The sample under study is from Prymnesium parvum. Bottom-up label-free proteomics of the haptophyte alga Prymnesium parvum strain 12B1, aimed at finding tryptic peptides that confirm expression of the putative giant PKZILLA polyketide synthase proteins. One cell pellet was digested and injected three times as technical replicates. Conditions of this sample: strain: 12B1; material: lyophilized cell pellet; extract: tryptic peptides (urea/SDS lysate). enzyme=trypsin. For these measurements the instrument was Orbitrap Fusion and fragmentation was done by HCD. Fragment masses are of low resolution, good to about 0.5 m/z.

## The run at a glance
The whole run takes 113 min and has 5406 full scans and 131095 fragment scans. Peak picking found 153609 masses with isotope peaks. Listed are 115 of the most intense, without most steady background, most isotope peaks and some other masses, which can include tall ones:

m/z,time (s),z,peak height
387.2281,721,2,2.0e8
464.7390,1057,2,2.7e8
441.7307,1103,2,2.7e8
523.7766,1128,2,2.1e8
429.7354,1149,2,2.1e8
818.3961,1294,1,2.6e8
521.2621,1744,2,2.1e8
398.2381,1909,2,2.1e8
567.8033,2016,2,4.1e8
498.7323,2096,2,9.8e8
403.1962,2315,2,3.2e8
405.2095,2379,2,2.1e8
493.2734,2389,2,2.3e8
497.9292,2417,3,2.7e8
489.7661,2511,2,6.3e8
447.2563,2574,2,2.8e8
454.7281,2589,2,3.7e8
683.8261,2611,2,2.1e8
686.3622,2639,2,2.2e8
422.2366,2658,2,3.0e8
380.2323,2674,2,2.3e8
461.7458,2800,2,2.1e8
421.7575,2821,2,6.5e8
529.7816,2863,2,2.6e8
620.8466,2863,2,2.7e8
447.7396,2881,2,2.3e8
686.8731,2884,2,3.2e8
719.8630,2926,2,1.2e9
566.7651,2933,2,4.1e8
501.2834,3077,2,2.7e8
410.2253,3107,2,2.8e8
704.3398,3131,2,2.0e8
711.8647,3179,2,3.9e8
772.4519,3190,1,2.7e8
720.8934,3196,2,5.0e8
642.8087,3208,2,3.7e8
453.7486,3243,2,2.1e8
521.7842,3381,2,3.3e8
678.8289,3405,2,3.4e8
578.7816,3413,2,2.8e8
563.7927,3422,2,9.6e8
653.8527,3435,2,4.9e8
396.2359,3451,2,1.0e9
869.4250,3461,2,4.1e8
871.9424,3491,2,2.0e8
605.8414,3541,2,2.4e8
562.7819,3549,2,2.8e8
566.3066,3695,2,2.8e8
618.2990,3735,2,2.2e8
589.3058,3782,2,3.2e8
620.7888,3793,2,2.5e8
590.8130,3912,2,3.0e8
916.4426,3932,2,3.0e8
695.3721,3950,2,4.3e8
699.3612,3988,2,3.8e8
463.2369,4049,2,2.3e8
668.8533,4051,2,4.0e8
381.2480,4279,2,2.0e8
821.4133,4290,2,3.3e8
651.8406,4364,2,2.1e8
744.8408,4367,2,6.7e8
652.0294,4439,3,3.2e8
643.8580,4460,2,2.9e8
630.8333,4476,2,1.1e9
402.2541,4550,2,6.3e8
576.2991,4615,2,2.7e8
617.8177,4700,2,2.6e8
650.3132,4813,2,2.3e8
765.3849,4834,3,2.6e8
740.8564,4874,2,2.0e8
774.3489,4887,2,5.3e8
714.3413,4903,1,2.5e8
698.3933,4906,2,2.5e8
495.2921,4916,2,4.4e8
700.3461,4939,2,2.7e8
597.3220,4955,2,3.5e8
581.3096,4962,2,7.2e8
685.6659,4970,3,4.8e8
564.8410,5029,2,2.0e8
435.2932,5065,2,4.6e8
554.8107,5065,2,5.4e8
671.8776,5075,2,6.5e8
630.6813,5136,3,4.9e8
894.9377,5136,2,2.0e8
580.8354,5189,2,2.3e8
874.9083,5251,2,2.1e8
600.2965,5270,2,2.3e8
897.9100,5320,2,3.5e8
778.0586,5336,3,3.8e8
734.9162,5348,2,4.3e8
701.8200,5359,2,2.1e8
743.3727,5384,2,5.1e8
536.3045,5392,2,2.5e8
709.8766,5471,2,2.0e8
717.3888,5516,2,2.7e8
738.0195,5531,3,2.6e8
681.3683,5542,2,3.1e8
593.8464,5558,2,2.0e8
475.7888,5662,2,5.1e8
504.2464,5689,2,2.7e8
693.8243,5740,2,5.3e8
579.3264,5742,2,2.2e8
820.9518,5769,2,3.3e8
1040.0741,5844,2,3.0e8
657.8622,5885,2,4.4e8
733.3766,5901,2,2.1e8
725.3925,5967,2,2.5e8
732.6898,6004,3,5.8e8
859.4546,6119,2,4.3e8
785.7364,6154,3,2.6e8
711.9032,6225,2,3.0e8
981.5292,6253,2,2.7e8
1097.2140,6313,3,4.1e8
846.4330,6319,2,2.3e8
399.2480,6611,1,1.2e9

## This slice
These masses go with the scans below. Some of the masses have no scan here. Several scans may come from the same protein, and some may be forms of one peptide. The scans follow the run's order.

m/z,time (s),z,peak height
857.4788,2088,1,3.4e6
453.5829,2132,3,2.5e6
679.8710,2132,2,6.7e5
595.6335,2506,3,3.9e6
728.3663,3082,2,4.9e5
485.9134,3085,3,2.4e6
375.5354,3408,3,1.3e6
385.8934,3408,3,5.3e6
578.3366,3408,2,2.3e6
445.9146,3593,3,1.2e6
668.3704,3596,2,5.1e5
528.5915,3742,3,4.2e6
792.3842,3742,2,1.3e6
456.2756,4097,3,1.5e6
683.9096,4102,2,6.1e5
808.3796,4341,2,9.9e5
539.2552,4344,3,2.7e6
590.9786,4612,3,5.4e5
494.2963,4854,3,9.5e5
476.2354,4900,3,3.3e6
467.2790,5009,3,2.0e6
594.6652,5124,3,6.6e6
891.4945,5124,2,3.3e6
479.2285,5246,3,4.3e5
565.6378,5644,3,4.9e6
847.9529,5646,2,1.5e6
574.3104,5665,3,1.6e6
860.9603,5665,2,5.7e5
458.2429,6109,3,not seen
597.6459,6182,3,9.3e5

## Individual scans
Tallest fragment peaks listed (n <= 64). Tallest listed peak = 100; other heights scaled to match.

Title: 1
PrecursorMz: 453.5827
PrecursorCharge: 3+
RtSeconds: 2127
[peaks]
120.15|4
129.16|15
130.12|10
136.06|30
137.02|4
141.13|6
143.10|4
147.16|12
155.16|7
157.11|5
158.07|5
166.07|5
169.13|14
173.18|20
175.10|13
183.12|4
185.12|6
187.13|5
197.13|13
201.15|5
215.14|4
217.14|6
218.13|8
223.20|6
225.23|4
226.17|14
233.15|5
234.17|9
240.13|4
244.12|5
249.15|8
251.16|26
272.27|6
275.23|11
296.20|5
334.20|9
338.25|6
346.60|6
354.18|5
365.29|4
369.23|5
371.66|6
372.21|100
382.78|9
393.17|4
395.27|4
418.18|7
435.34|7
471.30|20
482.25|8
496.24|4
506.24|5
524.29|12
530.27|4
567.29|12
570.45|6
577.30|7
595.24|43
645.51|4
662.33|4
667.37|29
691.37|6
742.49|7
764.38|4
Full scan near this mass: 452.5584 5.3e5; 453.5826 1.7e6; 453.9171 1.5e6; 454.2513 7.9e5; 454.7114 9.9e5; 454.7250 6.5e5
Match: LHSGEAPPVVPGAK
Match probability: 0.99
Could also be: none
Source protein: formate--tetrahydrofolate ligase (AB1Y20_009274, A0AB34K080)
Fragment matches: 147.16 (y1); 201.15 (y2-NH3); 218.13 (y2); 223.20 (a2); 233.15 (b2-H2O); 251.16 (b2); 275.23 (y3); 334.20 (y7^2); 338.25 (b3); 354.18 (y4-H2O); 372.21 (y4); 382.78 (y8^2); 471.30 (y5); 506.24 (b5-H2O); 524.29 (b5); 567.29 (a6); 570.45 (y6); 577.30 (b6-H2O); 595.24 (b6); 667.37 (y7); 764.38 (y8)

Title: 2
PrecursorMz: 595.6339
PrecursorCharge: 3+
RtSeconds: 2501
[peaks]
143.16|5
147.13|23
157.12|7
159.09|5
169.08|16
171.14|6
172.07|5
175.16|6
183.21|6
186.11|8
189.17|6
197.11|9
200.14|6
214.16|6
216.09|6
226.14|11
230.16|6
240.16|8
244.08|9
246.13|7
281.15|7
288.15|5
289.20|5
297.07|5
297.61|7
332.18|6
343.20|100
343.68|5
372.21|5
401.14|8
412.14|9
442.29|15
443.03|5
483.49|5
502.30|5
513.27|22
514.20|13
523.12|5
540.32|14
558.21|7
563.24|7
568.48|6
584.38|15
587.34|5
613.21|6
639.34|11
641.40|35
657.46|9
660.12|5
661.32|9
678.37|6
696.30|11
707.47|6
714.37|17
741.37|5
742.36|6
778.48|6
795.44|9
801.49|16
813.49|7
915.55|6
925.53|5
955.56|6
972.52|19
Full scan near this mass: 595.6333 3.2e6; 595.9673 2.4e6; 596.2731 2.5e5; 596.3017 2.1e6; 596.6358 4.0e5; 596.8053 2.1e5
Match: EGKDQVGVGNC[Carbamidomethyl]GAAVPVK
Match probability: 0.99
Could also be: none
Source protein: Uncharacterized protein (AB1Y20_016539, A0AB34ICS9)
Fragment matches: 147.13 (y1); 159.09 (a2); 169.08 (b2-H2O); 246.13 (y2); 343.20 (y3); 401.14 (y8^2); 412.14 (b4-H2O); 442.29 (y4); 513.27 (y5); 540.32 (b5-H2O); 558.21 (b5); 584.38 (y6); 639.34 (b6-H2O); 641.40 (y7); 657.46 (b6); 678.37 (y14^2); 696.30 (b7-H2O); 714.37 (b7); 795.44 (b8-H2O); 801.49 (y8); 813.49 (b8); 915.55 (y9); 972.52 (y10)

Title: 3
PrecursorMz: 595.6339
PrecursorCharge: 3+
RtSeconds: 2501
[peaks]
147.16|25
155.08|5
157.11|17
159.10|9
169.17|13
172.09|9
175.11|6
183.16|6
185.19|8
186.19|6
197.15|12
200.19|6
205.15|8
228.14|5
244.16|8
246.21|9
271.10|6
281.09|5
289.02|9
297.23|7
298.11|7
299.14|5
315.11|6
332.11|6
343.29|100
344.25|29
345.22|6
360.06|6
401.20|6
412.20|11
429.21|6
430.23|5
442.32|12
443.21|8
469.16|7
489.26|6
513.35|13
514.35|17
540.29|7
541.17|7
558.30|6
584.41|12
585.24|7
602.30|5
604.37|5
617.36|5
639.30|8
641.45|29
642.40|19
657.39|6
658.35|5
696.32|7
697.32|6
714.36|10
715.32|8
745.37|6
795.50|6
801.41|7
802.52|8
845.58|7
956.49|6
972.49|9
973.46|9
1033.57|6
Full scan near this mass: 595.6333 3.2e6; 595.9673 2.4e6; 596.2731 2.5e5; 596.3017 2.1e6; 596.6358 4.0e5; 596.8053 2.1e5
The same precursor as scan 2 and at about the same time. Shared peaks include that scan's y3, y4, y5, y6, y7, y8, y8^2 and y10.
Match: EGKDQVGVGNC[Carbamidomethyl]GAAVPVK
Match probability: 0.99
Could also be: none
Source protein: Uncharacterized protein (AB1Y20_016539, A0AB34ICS9)
Fragment matches: 147.16 (y1); 159.10 (a2); 169.17 (b2-H2O); 172.09 (y3^2); 246.21 (y2); 297.23 (b3-H2O); 315.11 (b3); 343.29 (y3); 401.20 (y8^2); 412.20 (b4-H2O); 442.32 (y4); 513.35 (y5); 540.29 (b5-H2O); 558.30 (b5); 584.41 (y6); 639.30 (b6-H2O); 641.45 (y7); 657.39 (b6); 696.32 (b7-H2O); 714.36 (b7); 795.50 (b8-H2O); 801.41 (y8); 972.49 (y10)

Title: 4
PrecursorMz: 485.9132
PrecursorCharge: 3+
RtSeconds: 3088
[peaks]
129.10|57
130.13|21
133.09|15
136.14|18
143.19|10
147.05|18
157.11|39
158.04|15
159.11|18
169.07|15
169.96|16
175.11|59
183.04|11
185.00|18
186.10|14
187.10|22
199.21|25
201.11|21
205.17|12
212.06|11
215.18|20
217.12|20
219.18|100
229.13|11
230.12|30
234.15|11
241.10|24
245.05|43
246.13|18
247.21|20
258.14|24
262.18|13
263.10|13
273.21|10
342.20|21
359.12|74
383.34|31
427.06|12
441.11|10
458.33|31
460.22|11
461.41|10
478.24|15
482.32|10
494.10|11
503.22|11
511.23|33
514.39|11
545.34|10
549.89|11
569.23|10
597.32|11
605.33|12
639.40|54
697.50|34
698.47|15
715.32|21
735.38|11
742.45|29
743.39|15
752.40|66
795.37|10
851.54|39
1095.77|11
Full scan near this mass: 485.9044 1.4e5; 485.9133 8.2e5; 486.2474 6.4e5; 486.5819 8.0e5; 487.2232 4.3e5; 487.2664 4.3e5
Match: VFNDEVLQQHAR
Match probability: 0.99
Could also be: none
Source protein: Uncharacterized protein (AB1Y20_012243, A0AB34IP83)
Fragment matches: 157.11 (y1-H2O); 175.11 (y1); 219.18 (a2); 229.13 (b2-H2O or y2-NH3); 247.21 (b2); 383.34 (y3); 458.33 (b4-H2O); 511.23 (y4); 605.33 (b5 or y10^2); 639.40 (y5); 752.40 (y6); 851.54 (y7); 1095.77 (y9)

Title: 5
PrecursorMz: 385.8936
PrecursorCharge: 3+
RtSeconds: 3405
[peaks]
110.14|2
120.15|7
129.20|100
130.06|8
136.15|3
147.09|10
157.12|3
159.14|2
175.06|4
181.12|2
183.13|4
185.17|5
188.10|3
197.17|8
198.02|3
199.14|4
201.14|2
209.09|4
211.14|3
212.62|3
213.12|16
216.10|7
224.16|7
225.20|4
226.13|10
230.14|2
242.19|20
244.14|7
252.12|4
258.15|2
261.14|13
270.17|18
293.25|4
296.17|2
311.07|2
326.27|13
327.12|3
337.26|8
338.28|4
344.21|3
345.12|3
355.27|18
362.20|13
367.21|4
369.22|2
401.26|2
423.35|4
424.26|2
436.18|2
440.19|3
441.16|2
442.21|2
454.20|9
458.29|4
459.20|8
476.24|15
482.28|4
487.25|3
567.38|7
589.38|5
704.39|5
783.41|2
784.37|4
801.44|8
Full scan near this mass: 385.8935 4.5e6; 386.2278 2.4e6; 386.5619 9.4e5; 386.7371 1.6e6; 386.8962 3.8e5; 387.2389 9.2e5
Match: IKLPDLNTNK
Match probability: 0.99
Could also be: none
Source protein: 50S ribosomal protein L11, chloroplastic (AB1Y20_006159, A0AB34J561)
Fragment matches: 129.20 (y1-H2O); 147.09 (y1); 224.16 (b2-H2O); 242.19 (b2); 244.14 (y2-NH3); 261.14 (y2); 337.26 (b3-H2O); 355.27 (b3); 362.20 (y3); 459.20 (y4-NH3); 476.24 (y4); 567.38 (b5); 589.38 (y5); 704.39 (y6); 801.44 (y7)

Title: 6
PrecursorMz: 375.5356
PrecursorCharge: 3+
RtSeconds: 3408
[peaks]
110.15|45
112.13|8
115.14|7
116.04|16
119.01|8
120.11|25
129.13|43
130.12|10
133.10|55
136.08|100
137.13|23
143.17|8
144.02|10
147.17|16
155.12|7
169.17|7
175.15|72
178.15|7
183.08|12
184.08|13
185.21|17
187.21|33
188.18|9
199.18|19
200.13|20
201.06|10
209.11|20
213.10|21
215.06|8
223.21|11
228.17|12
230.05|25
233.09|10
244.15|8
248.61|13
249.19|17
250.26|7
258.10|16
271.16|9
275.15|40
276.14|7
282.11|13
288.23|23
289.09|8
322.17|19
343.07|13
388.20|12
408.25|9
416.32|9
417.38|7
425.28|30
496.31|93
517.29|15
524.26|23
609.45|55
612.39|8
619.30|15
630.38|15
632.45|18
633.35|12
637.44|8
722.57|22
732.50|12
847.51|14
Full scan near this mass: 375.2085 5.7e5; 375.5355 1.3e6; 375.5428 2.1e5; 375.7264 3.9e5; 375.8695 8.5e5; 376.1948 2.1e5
Match: GAC[Carbamidomethyl]NLLAHIR
Match probability: 0.99
Could also be: none
Source protein: formate--tetrahydrofolate ligase (AB1Y20_009274, A0AB34K080)
Fragment matches: 110.15 (imm H); 129.13 (b2); 175.15 (y1); 271.16 (b3-H2O or y2-NH3); 288.23 (y2); 408.25 (y3-NH3); 425.28 (y3); 496.31 (y4); 609.45 (y5); 612.39 (b6-NH3); 722.57 (y6)

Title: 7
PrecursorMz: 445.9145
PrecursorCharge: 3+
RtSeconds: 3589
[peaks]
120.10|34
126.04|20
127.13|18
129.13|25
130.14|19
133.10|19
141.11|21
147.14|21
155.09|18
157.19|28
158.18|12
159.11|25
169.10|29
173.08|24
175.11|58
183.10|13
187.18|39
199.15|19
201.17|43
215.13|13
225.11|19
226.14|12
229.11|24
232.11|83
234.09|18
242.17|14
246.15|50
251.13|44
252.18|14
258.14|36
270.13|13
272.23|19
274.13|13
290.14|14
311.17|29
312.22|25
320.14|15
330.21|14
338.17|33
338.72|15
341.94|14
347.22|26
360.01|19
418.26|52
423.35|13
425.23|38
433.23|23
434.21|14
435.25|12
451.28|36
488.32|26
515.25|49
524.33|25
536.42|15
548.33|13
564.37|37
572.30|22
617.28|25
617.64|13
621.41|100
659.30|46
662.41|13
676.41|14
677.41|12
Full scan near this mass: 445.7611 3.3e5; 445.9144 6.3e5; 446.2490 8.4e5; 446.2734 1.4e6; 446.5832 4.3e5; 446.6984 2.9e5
Match: LHSLLLSGPADGR
Match probability: 0.99
Could also be: none
Source protein: PITH domain-containing protein (AB1Y20_022422, A0AB34JJG6)
Fragment matches: 126.04 (b2^2); 175.11 (y1); 215.13 (y2-NH3); 232.11 (y2); 251.13 (b2); 258.14 (y5^2); 320.14 (b3-H2O); 338.17 (b3); 347.22 (y3); 418.26 (y4); 433.23 (b4-H2O); 451.28 (b4); 515.25 (y5); 564.37 (b5); 572.30 (y6); 659.30 (y7)

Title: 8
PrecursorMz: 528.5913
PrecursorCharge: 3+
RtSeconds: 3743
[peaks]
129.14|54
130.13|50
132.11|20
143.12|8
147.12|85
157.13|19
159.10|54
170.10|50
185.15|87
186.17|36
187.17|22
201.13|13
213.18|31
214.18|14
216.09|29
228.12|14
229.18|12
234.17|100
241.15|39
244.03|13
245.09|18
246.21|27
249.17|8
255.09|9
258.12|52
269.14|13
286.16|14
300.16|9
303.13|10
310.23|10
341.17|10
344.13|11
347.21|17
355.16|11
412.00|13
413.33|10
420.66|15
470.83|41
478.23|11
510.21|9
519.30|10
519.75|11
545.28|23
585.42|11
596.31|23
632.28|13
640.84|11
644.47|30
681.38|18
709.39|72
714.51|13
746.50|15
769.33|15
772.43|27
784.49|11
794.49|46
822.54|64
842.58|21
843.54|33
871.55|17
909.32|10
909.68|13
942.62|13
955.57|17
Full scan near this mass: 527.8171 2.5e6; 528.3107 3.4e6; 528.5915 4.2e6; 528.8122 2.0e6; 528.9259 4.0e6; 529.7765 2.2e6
Match: WVEDVDAHSEGIVK
Match probability: 0.99
Could also be: none
Source protein: Uncharacterized protein (AB1Y20_014324, A0AB34IFX8)
Fragment matches: 129.14 (y1-H2O); 147.12 (y1); 159.10 (imm W); 228.12 (y2-H2O); 246.21 (y2); 258.12 (a2); 286.16 (b2); 341.17 (y3-H2O); 420.66 (y8^2); 478.23 (y9^2); 545.28 (y5); 585.42 (y11^2); 632.28 (y6); 769.33 (y7); 955.57 (y9)

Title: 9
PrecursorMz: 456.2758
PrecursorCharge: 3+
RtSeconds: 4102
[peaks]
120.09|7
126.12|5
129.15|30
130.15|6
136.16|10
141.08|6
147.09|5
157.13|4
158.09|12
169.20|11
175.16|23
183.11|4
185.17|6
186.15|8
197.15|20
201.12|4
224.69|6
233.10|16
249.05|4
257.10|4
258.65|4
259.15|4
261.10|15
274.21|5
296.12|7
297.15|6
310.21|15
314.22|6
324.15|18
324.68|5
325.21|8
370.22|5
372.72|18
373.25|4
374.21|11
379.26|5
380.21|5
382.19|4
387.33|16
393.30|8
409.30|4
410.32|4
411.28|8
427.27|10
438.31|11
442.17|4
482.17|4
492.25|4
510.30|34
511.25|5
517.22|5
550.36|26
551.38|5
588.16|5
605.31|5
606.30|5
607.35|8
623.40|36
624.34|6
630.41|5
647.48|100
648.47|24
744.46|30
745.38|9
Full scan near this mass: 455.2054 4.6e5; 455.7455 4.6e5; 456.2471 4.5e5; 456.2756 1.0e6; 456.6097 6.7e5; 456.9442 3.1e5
Match: NAKPVLPPYLVR
Match probability: 0.99
Could also be: none
Source protein: Glutathione-disulfide reductase (AB1Y20_002319, A0AB34JAR2)
Fragment matches: 136.16 (imm Y); 157.13 (y1-H2O); 158.09 (a2 or y1-NH3); 175.16 (y1); 186.15 (b2); 274.21 (y2); 314.22 (b3); 324.15 (y5^2); 370.22 (y3-NH3); 372.72 (y6^2); 387.33 (y3); 409.30 (b8^2); 411.28 (b4); 510.30 (b5); 511.25 (b5 iso1); 550.36 (y4); 551.38 (y4 iso1); 623.40 (b6); 624.34 (b6 iso1); 630.41 (y5-NH3); 647.48 (y5); 648.47 (y5 iso1); 744.46 (y6); 745.38 (y6 iso1)

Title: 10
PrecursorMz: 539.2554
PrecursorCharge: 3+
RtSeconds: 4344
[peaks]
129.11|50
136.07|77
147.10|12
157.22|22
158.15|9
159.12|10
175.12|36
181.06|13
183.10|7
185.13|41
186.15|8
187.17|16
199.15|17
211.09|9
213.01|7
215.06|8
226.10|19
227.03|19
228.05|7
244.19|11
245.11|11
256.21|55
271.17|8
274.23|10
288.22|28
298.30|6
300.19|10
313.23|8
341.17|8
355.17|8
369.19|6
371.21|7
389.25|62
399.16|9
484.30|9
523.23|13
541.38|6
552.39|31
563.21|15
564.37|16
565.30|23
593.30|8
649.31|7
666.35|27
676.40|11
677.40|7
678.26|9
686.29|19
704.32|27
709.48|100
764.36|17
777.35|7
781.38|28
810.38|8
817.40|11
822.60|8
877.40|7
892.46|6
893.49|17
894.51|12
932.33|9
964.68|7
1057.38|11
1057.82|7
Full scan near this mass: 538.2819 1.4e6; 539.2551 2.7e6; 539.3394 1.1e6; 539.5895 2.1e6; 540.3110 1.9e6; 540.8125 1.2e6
Match: EDADKYLDNYTIR
Match probability: 0.99
Could also be: none
Source protein: Histidine kinase/HSP90-like ATPase domain-containing protein (AB1Y20_002618, A0AB34JB56)
Fragment matches: 136.07 (imm Y); 175.12 (y1); 288.22 (y2); 371.21 (y3-H2O); 389.25 (y3); 552.39 (y4); 593.30 (y9^2); 649.31 (y5-NH3); 666.35 (y5); 686.29 (y11^2); 704.32 (b6-H2O); 764.36 (y6-NH3); 781.38 (y6); 817.40 (b7-H2O); 877.40 (y7-NH3); 1057.38 (y8)

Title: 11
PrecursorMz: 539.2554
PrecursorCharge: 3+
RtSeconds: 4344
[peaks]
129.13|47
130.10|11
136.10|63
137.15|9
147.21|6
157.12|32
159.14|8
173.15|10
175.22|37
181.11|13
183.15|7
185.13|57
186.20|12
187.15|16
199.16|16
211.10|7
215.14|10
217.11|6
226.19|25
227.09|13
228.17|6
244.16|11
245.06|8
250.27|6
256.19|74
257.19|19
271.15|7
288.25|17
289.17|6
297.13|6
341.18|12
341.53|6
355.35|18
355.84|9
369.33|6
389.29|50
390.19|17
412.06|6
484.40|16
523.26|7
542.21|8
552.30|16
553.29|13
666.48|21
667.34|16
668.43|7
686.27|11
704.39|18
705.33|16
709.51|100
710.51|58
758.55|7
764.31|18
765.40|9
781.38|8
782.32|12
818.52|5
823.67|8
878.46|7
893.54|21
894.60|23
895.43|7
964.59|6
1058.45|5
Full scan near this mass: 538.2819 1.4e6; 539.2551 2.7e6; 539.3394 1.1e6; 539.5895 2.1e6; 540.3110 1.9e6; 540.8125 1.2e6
Same precursor as scan 10 and at about the same time. Shared peaks include that scan's y1, y2, y3, y4, y5, y6 and y11^2.
Match: EDADKYLDNYTIR
Match probability: 0.99
Could also be: none
Source protein: Histidine kinase/HSP90-like ATPase domain-containing protein (AB1Y20_002618, A0AB34JB56)
Fragment matches: 136.10 (imm Y); 157.12 (y1-H2O); 175.22 (y1); 217.11 (a2); 288.25 (y2); 389.29 (y3); 390.19 (y3 iso1); 542.21 (b5-NH3); 552.30 (y4); 666.48 (y5); 686.27 (y11^2); 704.39 (b6-H2O); 781.38 (y6); 894.60 (y7); 895.43 (y7 iso1)

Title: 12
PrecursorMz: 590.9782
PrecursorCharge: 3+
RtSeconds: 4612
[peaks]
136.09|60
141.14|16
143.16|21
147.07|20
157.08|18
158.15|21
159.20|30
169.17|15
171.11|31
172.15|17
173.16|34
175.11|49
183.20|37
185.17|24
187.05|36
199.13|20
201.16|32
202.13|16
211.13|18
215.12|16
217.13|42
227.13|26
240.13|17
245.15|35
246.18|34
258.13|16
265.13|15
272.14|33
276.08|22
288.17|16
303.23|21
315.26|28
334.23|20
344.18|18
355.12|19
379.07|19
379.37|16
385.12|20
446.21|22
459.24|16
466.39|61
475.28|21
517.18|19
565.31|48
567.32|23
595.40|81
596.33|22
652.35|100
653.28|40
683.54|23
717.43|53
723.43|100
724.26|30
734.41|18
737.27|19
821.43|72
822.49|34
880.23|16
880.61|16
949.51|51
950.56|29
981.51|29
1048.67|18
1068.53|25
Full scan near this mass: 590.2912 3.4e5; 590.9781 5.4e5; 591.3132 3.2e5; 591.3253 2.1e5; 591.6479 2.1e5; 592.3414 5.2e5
Match: MPRPLPEQVASVYAGR
Match probability: 0.99
Could also be: none
Source protein: 50S ribosomal protein L17 (AB1Y20_016756, A0AB34IC79)
Fragment matches: 136.09 (imm Y); 158.15 (y1-NH3); 175.11 (y1); 201.16 (a2); 211.13 (b2-H2O); 215.12 (y2-NH3); 303.23 (y3); 385.12 (b3); 466.39 (y4 or b8-H2O^2); 475.28 (b8^2); 565.31 (y5); 595.40 (b5); 596.33 (b5 iso1); 652.35 (y6); 653.28 (y6 iso1); 723.43 (y7); 724.26 (y7 iso1); 821.43 (b7); 949.51 (b8); 1048.67 (b9)

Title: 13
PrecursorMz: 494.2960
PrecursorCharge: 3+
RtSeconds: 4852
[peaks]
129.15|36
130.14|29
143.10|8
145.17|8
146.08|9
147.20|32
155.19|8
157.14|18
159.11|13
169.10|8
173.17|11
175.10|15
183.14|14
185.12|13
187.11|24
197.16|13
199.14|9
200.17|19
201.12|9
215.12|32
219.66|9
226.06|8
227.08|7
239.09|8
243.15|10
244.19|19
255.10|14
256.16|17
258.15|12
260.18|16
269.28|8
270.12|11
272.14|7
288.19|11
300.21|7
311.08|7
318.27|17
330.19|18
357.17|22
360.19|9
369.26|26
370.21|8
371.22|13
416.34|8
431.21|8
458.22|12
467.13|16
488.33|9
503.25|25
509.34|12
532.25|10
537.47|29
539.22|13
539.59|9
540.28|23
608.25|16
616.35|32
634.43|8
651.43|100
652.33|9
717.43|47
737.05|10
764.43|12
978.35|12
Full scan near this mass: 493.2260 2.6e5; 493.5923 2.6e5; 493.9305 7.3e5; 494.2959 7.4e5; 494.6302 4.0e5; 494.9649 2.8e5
Match: VRLPANITIDQLK
Match probability: 0.99
Could also be: none
Source protein: RRM domain-containing protein (AB1Y20_001594, A0AB34KE32)
Fragment matches: 147.20 (y1); 185.12 (b3^2); 239.09 (b2-NH3); 243.15 (y2-NH3); 256.16 (b2); 260.18 (y2); 269.28 (b5^2); 369.26 (b3); 371.22 (y3-NH3); 488.33 (prec-H2O^3); 503.25 (y4); 509.34 (a5); 537.47 (b5); 616.35 (y5); 634.43 (b6-NH3); 651.43 (b6); 652.33 (b6 iso1); 717.43 (y6); 764.43 (b7)

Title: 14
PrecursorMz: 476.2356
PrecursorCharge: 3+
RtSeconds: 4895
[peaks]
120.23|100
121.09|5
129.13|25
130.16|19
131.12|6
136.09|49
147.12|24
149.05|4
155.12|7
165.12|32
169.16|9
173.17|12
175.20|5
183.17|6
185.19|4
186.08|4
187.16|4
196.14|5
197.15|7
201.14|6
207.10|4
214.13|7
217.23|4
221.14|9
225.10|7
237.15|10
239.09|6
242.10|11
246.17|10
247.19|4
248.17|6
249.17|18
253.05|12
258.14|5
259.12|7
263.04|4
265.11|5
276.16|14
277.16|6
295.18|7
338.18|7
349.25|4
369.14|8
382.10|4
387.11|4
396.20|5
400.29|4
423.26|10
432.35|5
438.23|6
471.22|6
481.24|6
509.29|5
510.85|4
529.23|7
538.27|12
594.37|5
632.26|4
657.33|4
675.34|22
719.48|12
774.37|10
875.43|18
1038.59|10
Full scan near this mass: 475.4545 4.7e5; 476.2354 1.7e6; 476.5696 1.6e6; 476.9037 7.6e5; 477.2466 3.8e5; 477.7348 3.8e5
Match: FQLYTVHDFEK
Match probability: 0.99
Could also be: none
Source protein: Acyl-CoA dehydrogenase (AB1Y20_015224, A0AB34JW50)
Fragment matches: 120.23 (imm F); 129.13 (y1-H2O); 136.09 (imm Y); 147.12 (y1); 248.17 (a2); 276.16 (y2 or b2); 338.18 (y5^2); 423.26 (y3); 438.23 (y7^2); 538.27 (y4); 657.33 (y5-H2O); 675.34 (y5); 774.37 (y6); 875.43 (y7); 1038.59 (y8)

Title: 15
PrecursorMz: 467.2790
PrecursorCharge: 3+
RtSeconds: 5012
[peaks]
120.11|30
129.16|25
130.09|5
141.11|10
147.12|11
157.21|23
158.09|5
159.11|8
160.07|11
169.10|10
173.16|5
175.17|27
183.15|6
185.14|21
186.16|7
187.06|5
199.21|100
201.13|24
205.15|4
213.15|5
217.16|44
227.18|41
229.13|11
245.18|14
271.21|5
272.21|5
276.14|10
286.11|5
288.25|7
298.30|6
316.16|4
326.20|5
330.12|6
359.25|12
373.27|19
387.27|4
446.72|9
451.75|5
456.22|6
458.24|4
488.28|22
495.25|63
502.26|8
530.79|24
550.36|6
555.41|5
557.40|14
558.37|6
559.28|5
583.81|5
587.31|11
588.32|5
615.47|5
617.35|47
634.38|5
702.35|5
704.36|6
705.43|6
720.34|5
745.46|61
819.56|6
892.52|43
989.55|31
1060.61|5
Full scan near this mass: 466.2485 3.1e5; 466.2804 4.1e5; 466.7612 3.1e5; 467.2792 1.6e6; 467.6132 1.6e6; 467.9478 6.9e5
Match: LLLAPFKEEALR
Match probability: 0.99
Could also be: none
Source protein: Uncharacterized protein (AB1Y20_012243, A0AB34IP83)
Fragment matches: 120.11 (imm F); 157.21 (y1-H2O); 175.17 (y1); 199.21 (a2); 227.18 (b2); 271.21 (y2-NH3); 288.25 (y2); 359.25 (y3); 373.27 (y6^2); 446.72 (y7^2); 488.28 (y4); 495.25 (y8^2); 530.79 (y9^2); 587.31 (y10^2); 617.35 (y5); 745.46 (y6); 892.52 (y7); 989.55 (y8); 1060.61 (y9)

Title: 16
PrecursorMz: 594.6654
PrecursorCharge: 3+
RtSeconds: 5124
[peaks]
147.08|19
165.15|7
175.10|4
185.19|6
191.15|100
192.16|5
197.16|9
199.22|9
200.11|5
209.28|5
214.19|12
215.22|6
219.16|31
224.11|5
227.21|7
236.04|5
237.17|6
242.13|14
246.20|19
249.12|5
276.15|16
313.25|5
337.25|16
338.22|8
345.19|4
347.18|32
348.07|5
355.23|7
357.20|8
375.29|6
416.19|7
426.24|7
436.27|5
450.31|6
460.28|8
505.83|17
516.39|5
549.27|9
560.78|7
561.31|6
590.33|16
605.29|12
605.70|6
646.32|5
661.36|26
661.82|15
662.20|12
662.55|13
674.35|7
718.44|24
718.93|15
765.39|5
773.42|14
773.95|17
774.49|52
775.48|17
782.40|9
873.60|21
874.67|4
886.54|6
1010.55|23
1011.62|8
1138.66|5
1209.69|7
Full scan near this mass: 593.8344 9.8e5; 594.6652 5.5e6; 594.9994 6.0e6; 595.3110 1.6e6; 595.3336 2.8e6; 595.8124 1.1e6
Match: AFQLLAQHVLASQEVK
Match probability: 0.99
Could also be: none
Source protein: Uncharacterized protein (AB1Y20_014324, A0AB34IFX8)
Fragment matches: 147.08 (y1); 191.15 (a2); 219.16 (b2); 246.20 (y2); 347.18 (b3); 357.20 (y3-H2O); 375.29 (y3); 460.28 (b4); 505.83 (y9^2); 590.33 (y5); 605.29 (y11^2); 661.36 (y6); 661.82 (y12^2); 718.44 (y13^2); 773.42 (y14-H2O^2); 774.49 (y7); 775.48 (y7 iso1); 782.40 (y14^2); 873.60 (y8); 874.67 (y8 iso1); 1010.55 (y9); 1011.62 (y9 iso1); 1138.66 (y10); 1209.69 (y11)

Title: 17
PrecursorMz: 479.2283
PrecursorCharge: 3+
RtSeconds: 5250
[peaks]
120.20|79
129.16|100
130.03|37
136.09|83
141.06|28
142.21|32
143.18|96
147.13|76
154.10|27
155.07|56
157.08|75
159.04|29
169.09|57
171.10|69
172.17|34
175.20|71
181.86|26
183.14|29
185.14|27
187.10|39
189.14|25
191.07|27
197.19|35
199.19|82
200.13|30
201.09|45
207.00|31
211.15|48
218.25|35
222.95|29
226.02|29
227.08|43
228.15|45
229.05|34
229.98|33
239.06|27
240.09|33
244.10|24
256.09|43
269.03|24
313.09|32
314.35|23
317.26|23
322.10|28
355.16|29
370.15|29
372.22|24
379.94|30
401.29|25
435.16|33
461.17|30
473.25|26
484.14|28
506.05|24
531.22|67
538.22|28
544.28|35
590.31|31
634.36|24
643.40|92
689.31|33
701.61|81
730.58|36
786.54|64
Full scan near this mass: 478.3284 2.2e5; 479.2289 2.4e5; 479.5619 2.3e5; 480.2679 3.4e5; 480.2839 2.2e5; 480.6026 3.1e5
Match: QAFAEDMHALFR
Match probability: 0.90
Could also be: none
Source protein: Protein kinase domain-containing protein (AB1Y20_018454, A0AB34JS11)
Fragment matches: 120.20 (imm F); 157.08 (y1-H2O); 175.20 (y1); 183.14 (b2-NH3); 322.10 (y2); 435.16 (y3); 473.25 (prec-H2O^3); 643.40 (y5)

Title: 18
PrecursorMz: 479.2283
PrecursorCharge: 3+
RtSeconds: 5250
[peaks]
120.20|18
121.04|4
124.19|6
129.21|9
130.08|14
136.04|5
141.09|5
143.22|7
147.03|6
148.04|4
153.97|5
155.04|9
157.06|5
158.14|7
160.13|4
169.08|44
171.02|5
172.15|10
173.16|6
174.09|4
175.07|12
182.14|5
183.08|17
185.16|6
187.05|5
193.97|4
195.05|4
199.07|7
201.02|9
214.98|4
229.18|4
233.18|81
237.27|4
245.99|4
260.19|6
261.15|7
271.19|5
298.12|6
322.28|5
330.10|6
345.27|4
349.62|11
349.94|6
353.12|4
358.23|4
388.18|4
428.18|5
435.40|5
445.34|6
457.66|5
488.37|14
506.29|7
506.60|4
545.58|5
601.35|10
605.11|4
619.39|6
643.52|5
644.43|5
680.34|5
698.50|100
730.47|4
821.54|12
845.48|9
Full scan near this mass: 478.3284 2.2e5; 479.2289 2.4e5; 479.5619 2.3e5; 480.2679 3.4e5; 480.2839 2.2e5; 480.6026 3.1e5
The same precursor as scan 17 and at about the same time. Recurring here: that scan's y1, y3 and y5.
Match: QAFAEDMHALFR
Match probability: 0.90
Could also be: none
Source protein: Protein kinase domain-containing protein (AB1Y20_018454, A0AB34JS11)
Fragment matches: 120.20 (imm F); 172.15 (a2); 175.07 (y1); 182.14 (b2-H2O); 183.08 (b2-NH3); 435.40 (y3); 445.34 (y7^2); 488.37 (y4-H2O); 506.29 (y4); 643.52 (y5)

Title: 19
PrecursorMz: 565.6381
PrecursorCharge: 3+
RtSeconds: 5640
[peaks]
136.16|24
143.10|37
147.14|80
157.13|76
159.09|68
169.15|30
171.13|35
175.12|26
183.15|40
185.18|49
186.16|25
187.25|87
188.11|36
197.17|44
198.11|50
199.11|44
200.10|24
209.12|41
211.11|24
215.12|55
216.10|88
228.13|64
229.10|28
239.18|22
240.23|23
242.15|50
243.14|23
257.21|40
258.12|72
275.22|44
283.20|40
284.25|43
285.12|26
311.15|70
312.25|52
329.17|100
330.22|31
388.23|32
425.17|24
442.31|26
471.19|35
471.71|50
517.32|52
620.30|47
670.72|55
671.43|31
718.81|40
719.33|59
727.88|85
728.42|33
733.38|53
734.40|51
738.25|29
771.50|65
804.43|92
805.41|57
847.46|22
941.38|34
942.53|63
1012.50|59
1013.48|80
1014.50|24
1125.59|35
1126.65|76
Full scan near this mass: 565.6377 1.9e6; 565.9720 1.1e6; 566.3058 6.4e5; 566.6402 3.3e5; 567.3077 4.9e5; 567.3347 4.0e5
Match: GAINTIIAHATDELQK
Match probability: 0.99
Could also be: none
Source protein: Acyl-CoA dehydrogenase (AB1Y20_015224, A0AB34JW50)
Fragment matches: 147.14 (y1); 242.15 (b3); 257.21 (y2-H2O); 275.22 (y2); 388.23 (y3); 471.71 (y8^2); 517.32 (y4); 620.30 (y11^2); 670.72 (y12^2); 727.88 (y13^2); 733.38 (y6); 804.43 (y7); 805.41 (y7 iso1); 941.38 (y8); 1012.50 (y9); 1125.59 (y10)

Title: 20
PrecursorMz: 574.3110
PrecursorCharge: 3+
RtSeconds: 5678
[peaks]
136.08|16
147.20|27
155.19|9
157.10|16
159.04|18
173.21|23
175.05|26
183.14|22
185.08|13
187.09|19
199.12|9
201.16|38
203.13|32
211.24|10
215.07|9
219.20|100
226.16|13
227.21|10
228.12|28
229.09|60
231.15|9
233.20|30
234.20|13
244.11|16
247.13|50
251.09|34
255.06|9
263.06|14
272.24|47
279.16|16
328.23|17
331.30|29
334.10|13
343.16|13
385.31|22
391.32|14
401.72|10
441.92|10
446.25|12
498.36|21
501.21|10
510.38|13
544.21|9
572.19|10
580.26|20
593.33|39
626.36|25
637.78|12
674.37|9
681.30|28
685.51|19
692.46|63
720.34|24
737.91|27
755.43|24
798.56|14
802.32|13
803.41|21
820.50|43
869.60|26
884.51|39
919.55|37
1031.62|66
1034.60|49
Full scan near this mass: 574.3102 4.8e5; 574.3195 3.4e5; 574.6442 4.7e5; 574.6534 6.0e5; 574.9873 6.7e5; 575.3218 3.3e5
Match: VFISDKFEEQLLPR
Match probability: 0.99
Could also be: none
Source protein: Histidine kinase/HSP90-like ATPase domain-containing protein (AB1Y20_002618, A0AB34JB56)
Fragment matches: 157.10 (y1-H2O); 175.05 (y1); 219.20 (a2); 229.09 (b2-H2O); 247.13 (b2); 272.24 (y2); 385.31 (y3); 498.36 (y4); 580.26 (y9^2); 626.36 (y5); 637.78 (y10^2); 681.30 (y11^2); 737.91 (y12^2); 755.43 (y6); 884.51 (y7); 1031.62 (y8)

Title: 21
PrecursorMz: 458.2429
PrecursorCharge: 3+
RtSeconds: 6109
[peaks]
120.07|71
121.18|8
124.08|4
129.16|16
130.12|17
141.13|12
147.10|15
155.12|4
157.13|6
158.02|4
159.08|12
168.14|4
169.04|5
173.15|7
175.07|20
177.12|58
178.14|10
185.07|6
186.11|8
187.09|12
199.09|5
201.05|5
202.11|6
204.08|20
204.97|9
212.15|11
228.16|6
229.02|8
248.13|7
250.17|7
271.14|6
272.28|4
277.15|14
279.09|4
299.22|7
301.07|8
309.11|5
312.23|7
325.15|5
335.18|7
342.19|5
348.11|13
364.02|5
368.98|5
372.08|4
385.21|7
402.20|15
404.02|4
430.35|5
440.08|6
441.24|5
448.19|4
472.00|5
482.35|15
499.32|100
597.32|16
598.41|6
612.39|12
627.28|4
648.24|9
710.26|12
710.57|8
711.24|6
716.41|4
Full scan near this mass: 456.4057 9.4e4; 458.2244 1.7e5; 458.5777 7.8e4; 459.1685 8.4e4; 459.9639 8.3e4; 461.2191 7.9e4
Match: DGQFEALIPNIR
Match probability: 0.99
Could also be: none
Source protein: Pyruvate kinase (AB1Y20_019140, A0AB34JQV2)
Fragment matches: 120.07 (imm F); 157.13 (y1-H2O); 173.15 (b2); 175.07 (y1); 271.14 (y2-NH3); 301.07 (b3); 385.21 (y3-NH3); 402.20 (y3); 448.19 (b4); 482.35 (y4-NH3); 499.32 (y4); 612.39 (y5); 648.24 (b6)

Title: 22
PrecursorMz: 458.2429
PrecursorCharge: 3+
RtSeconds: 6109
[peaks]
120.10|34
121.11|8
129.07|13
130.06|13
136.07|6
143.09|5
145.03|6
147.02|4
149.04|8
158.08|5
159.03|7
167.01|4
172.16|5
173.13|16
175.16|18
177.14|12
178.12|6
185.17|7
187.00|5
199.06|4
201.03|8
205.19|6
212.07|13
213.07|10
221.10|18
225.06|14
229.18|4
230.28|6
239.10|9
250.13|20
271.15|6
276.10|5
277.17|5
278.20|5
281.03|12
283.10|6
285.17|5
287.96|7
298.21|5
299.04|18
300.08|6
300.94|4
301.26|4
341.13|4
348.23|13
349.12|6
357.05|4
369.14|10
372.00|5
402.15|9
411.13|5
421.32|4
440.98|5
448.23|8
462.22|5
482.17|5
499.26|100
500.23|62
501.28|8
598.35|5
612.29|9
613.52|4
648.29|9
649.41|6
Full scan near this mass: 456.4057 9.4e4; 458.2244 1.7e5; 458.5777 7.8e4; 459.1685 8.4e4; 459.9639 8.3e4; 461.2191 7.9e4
Same precursor as scan 21 and at about the same time. The peaks in common include scan 21's b2, b4, b6, y1, y3, y4 and y5.
Match: DGQFEALIPNIR
Match probability: 0.99
Could also be: none
Source protein: Pyruvate kinase (AB1Y20_019140, A0AB34JQV2)
Fragment matches: 120.10 (imm F); 173.13 (b2); 175.16 (y1); 250.13 (y4^2); 402.15 (y3); 448.23 (b4); 499.26 (y4); 612.29 (y5); 648.29 (b6)

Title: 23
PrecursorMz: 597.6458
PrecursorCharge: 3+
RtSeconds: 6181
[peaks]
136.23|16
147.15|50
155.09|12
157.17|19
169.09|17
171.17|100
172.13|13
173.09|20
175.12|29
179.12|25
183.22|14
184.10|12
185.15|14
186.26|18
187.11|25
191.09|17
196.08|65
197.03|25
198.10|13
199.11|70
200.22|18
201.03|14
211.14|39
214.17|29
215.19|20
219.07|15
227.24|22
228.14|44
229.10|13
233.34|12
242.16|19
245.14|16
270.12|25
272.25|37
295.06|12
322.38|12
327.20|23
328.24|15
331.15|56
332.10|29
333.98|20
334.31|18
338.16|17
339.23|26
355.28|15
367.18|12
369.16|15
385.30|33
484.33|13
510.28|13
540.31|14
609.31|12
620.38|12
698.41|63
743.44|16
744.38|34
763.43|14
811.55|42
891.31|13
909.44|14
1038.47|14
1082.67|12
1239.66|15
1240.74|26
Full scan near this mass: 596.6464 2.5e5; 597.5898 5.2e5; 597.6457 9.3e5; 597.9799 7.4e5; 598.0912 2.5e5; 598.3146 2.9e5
Match: no peptide assigned

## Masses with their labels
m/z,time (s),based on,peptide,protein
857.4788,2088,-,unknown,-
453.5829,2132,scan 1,LHSGEAPPVVPGAK,formate--tetrahydrofolate ligase (A0AB34K080)
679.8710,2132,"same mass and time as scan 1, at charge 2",LHSGEAPPVVPGAK,formate--tetrahydrofolate ligase (A0AB34K080)
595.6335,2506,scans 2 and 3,EGKDQVGVGNC[Carbamidomethyl]GAAVPVK,Uncharacterized protein (A0AB34ICS9)
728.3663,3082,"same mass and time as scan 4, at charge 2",VFNDEVLQQHAR,Uncharacterized protein (A0AB34IP83)
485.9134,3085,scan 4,VFNDEVLQQHAR,Uncharacterized protein (A0AB34IP83)
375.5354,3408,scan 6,GAC[Carbamidomethyl]NLLAHIR,formate--tetrahydrofolate ligase (A0AB34K080)
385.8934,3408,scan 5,IKLPDLNTNK,"50S ribosomal protein L11, chloroplastic (A0AB34J561)"
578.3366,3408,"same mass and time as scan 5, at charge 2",IKLPDLNTNK,"50S ribosomal protein L11, chloroplastic (A0AB34J561)"
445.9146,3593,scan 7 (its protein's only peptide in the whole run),LHSLLLSGPADGR,PITH domain-containing protein (A0AB34JJG6) (rests on one peptide)
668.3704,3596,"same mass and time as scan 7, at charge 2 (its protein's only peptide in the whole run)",LHSLLLSGPADGR,PITH domain-containing protein (A0AB34JJG6) (rests on one peptide)
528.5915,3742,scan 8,WVEDVDAHSEGIVK,Uncharacterized protein (A0AB34IFX8)
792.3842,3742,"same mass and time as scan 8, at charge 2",WVEDVDAHSEGIVK,Uncharacterized protein (A0AB34IFX8)
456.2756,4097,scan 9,NAKPVLPPYLVR,Glutathione-disulfide reductase (A0AB34JAR2)
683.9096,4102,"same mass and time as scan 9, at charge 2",NAKPVLPPYLVR,Glutathione-disulfide reductase (A0AB34JAR2)
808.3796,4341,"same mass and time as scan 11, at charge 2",EDADKYLDNYTIR,Histidine kinase/HSP90-like ATPase domain-containing protein (A0AB34JB56)
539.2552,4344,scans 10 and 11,EDADKYLDNYTIR,Histidine kinase/HSP90-like ATPase domain-containing protein (A0AB34JB56)
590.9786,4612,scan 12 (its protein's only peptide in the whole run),MPRPLPEQVASVYAGR,50S ribosomal protein L17 (A0AB34IC79) (rests on one peptide)
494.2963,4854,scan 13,VRLPANITIDQLK,RRM domain-containing protein (A0AB34KE32)
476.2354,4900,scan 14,FQLYTVHDFEK,Acyl-CoA dehydrogenase (A0AB34JW50)
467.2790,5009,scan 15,LLLAPFKEEALR,Uncharacterized protein (A0AB34IP83)
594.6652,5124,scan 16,AFQLLAQHVLASQEVK,Uncharacterized protein (A0AB34IFX8)
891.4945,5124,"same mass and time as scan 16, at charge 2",AFQLLAQHVLASQEVK,Uncharacterized protein (A0AB34IFX8)
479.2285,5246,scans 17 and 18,QAFAEDMHALFR,Protein kinase domain-containing protein (A0AB34JS11)
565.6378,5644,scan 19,GAINTIIAHATDELQK,Acyl-CoA dehydrogenase (A0AB34JW50)
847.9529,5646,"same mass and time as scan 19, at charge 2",GAINTIIAHATDELQK,Acyl-CoA dehydrogenase (A0AB34JW50)
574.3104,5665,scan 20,VFISDKFEEQLLPR,Histidine kinase/HSP90-like ATPase domain-containing protein (A0AB34JB56)
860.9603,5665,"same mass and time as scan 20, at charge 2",VFISDKFEEQLLPR,Histidine kinase/HSP90-like ATPase domain-containing protein (A0AB34JB56)
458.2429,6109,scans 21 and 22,DGQFEALIPNIR,Pyruvate kinase (A0AB34JQV2)
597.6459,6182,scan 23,unknown,-

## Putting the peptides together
- Scans 1 and 6: 2 peptides of formate--tetrahydrofolate ligase (AB1Y20_009274, A0AB34K080). These scans cover residues 439-452 and 468-477 of its 675 residues.
- Scans 4 and 15: 2 peptides of Uncharacterized protein (AB1Y20_012243, A0AB34IP83). These scans cover residues 2181-2192 and 2348-2359 of its 3778 residues.
- Scans 8 and 16: 2 peptides of Uncharacterized protein (AB1Y20_014324, A0AB34IFX8). These scans cover residues 213-226 and 269-284 of its 307 residues.
- Scans 10, 11 and 20: 2 peptides of Histidine kinase/HSP90-like ATPase domain-containing protein (AB1Y20_002618, A0AB34JB56). These scans cover residues 279-291 and 425-438 of its 814 residues.
- Scans 14 and 19: 2 peptides of Acyl-CoA dehydrogenase (AB1Y20_015224, A0AB34JW50). These scans cover residues 35-45 and 156-171 of its 633 residues.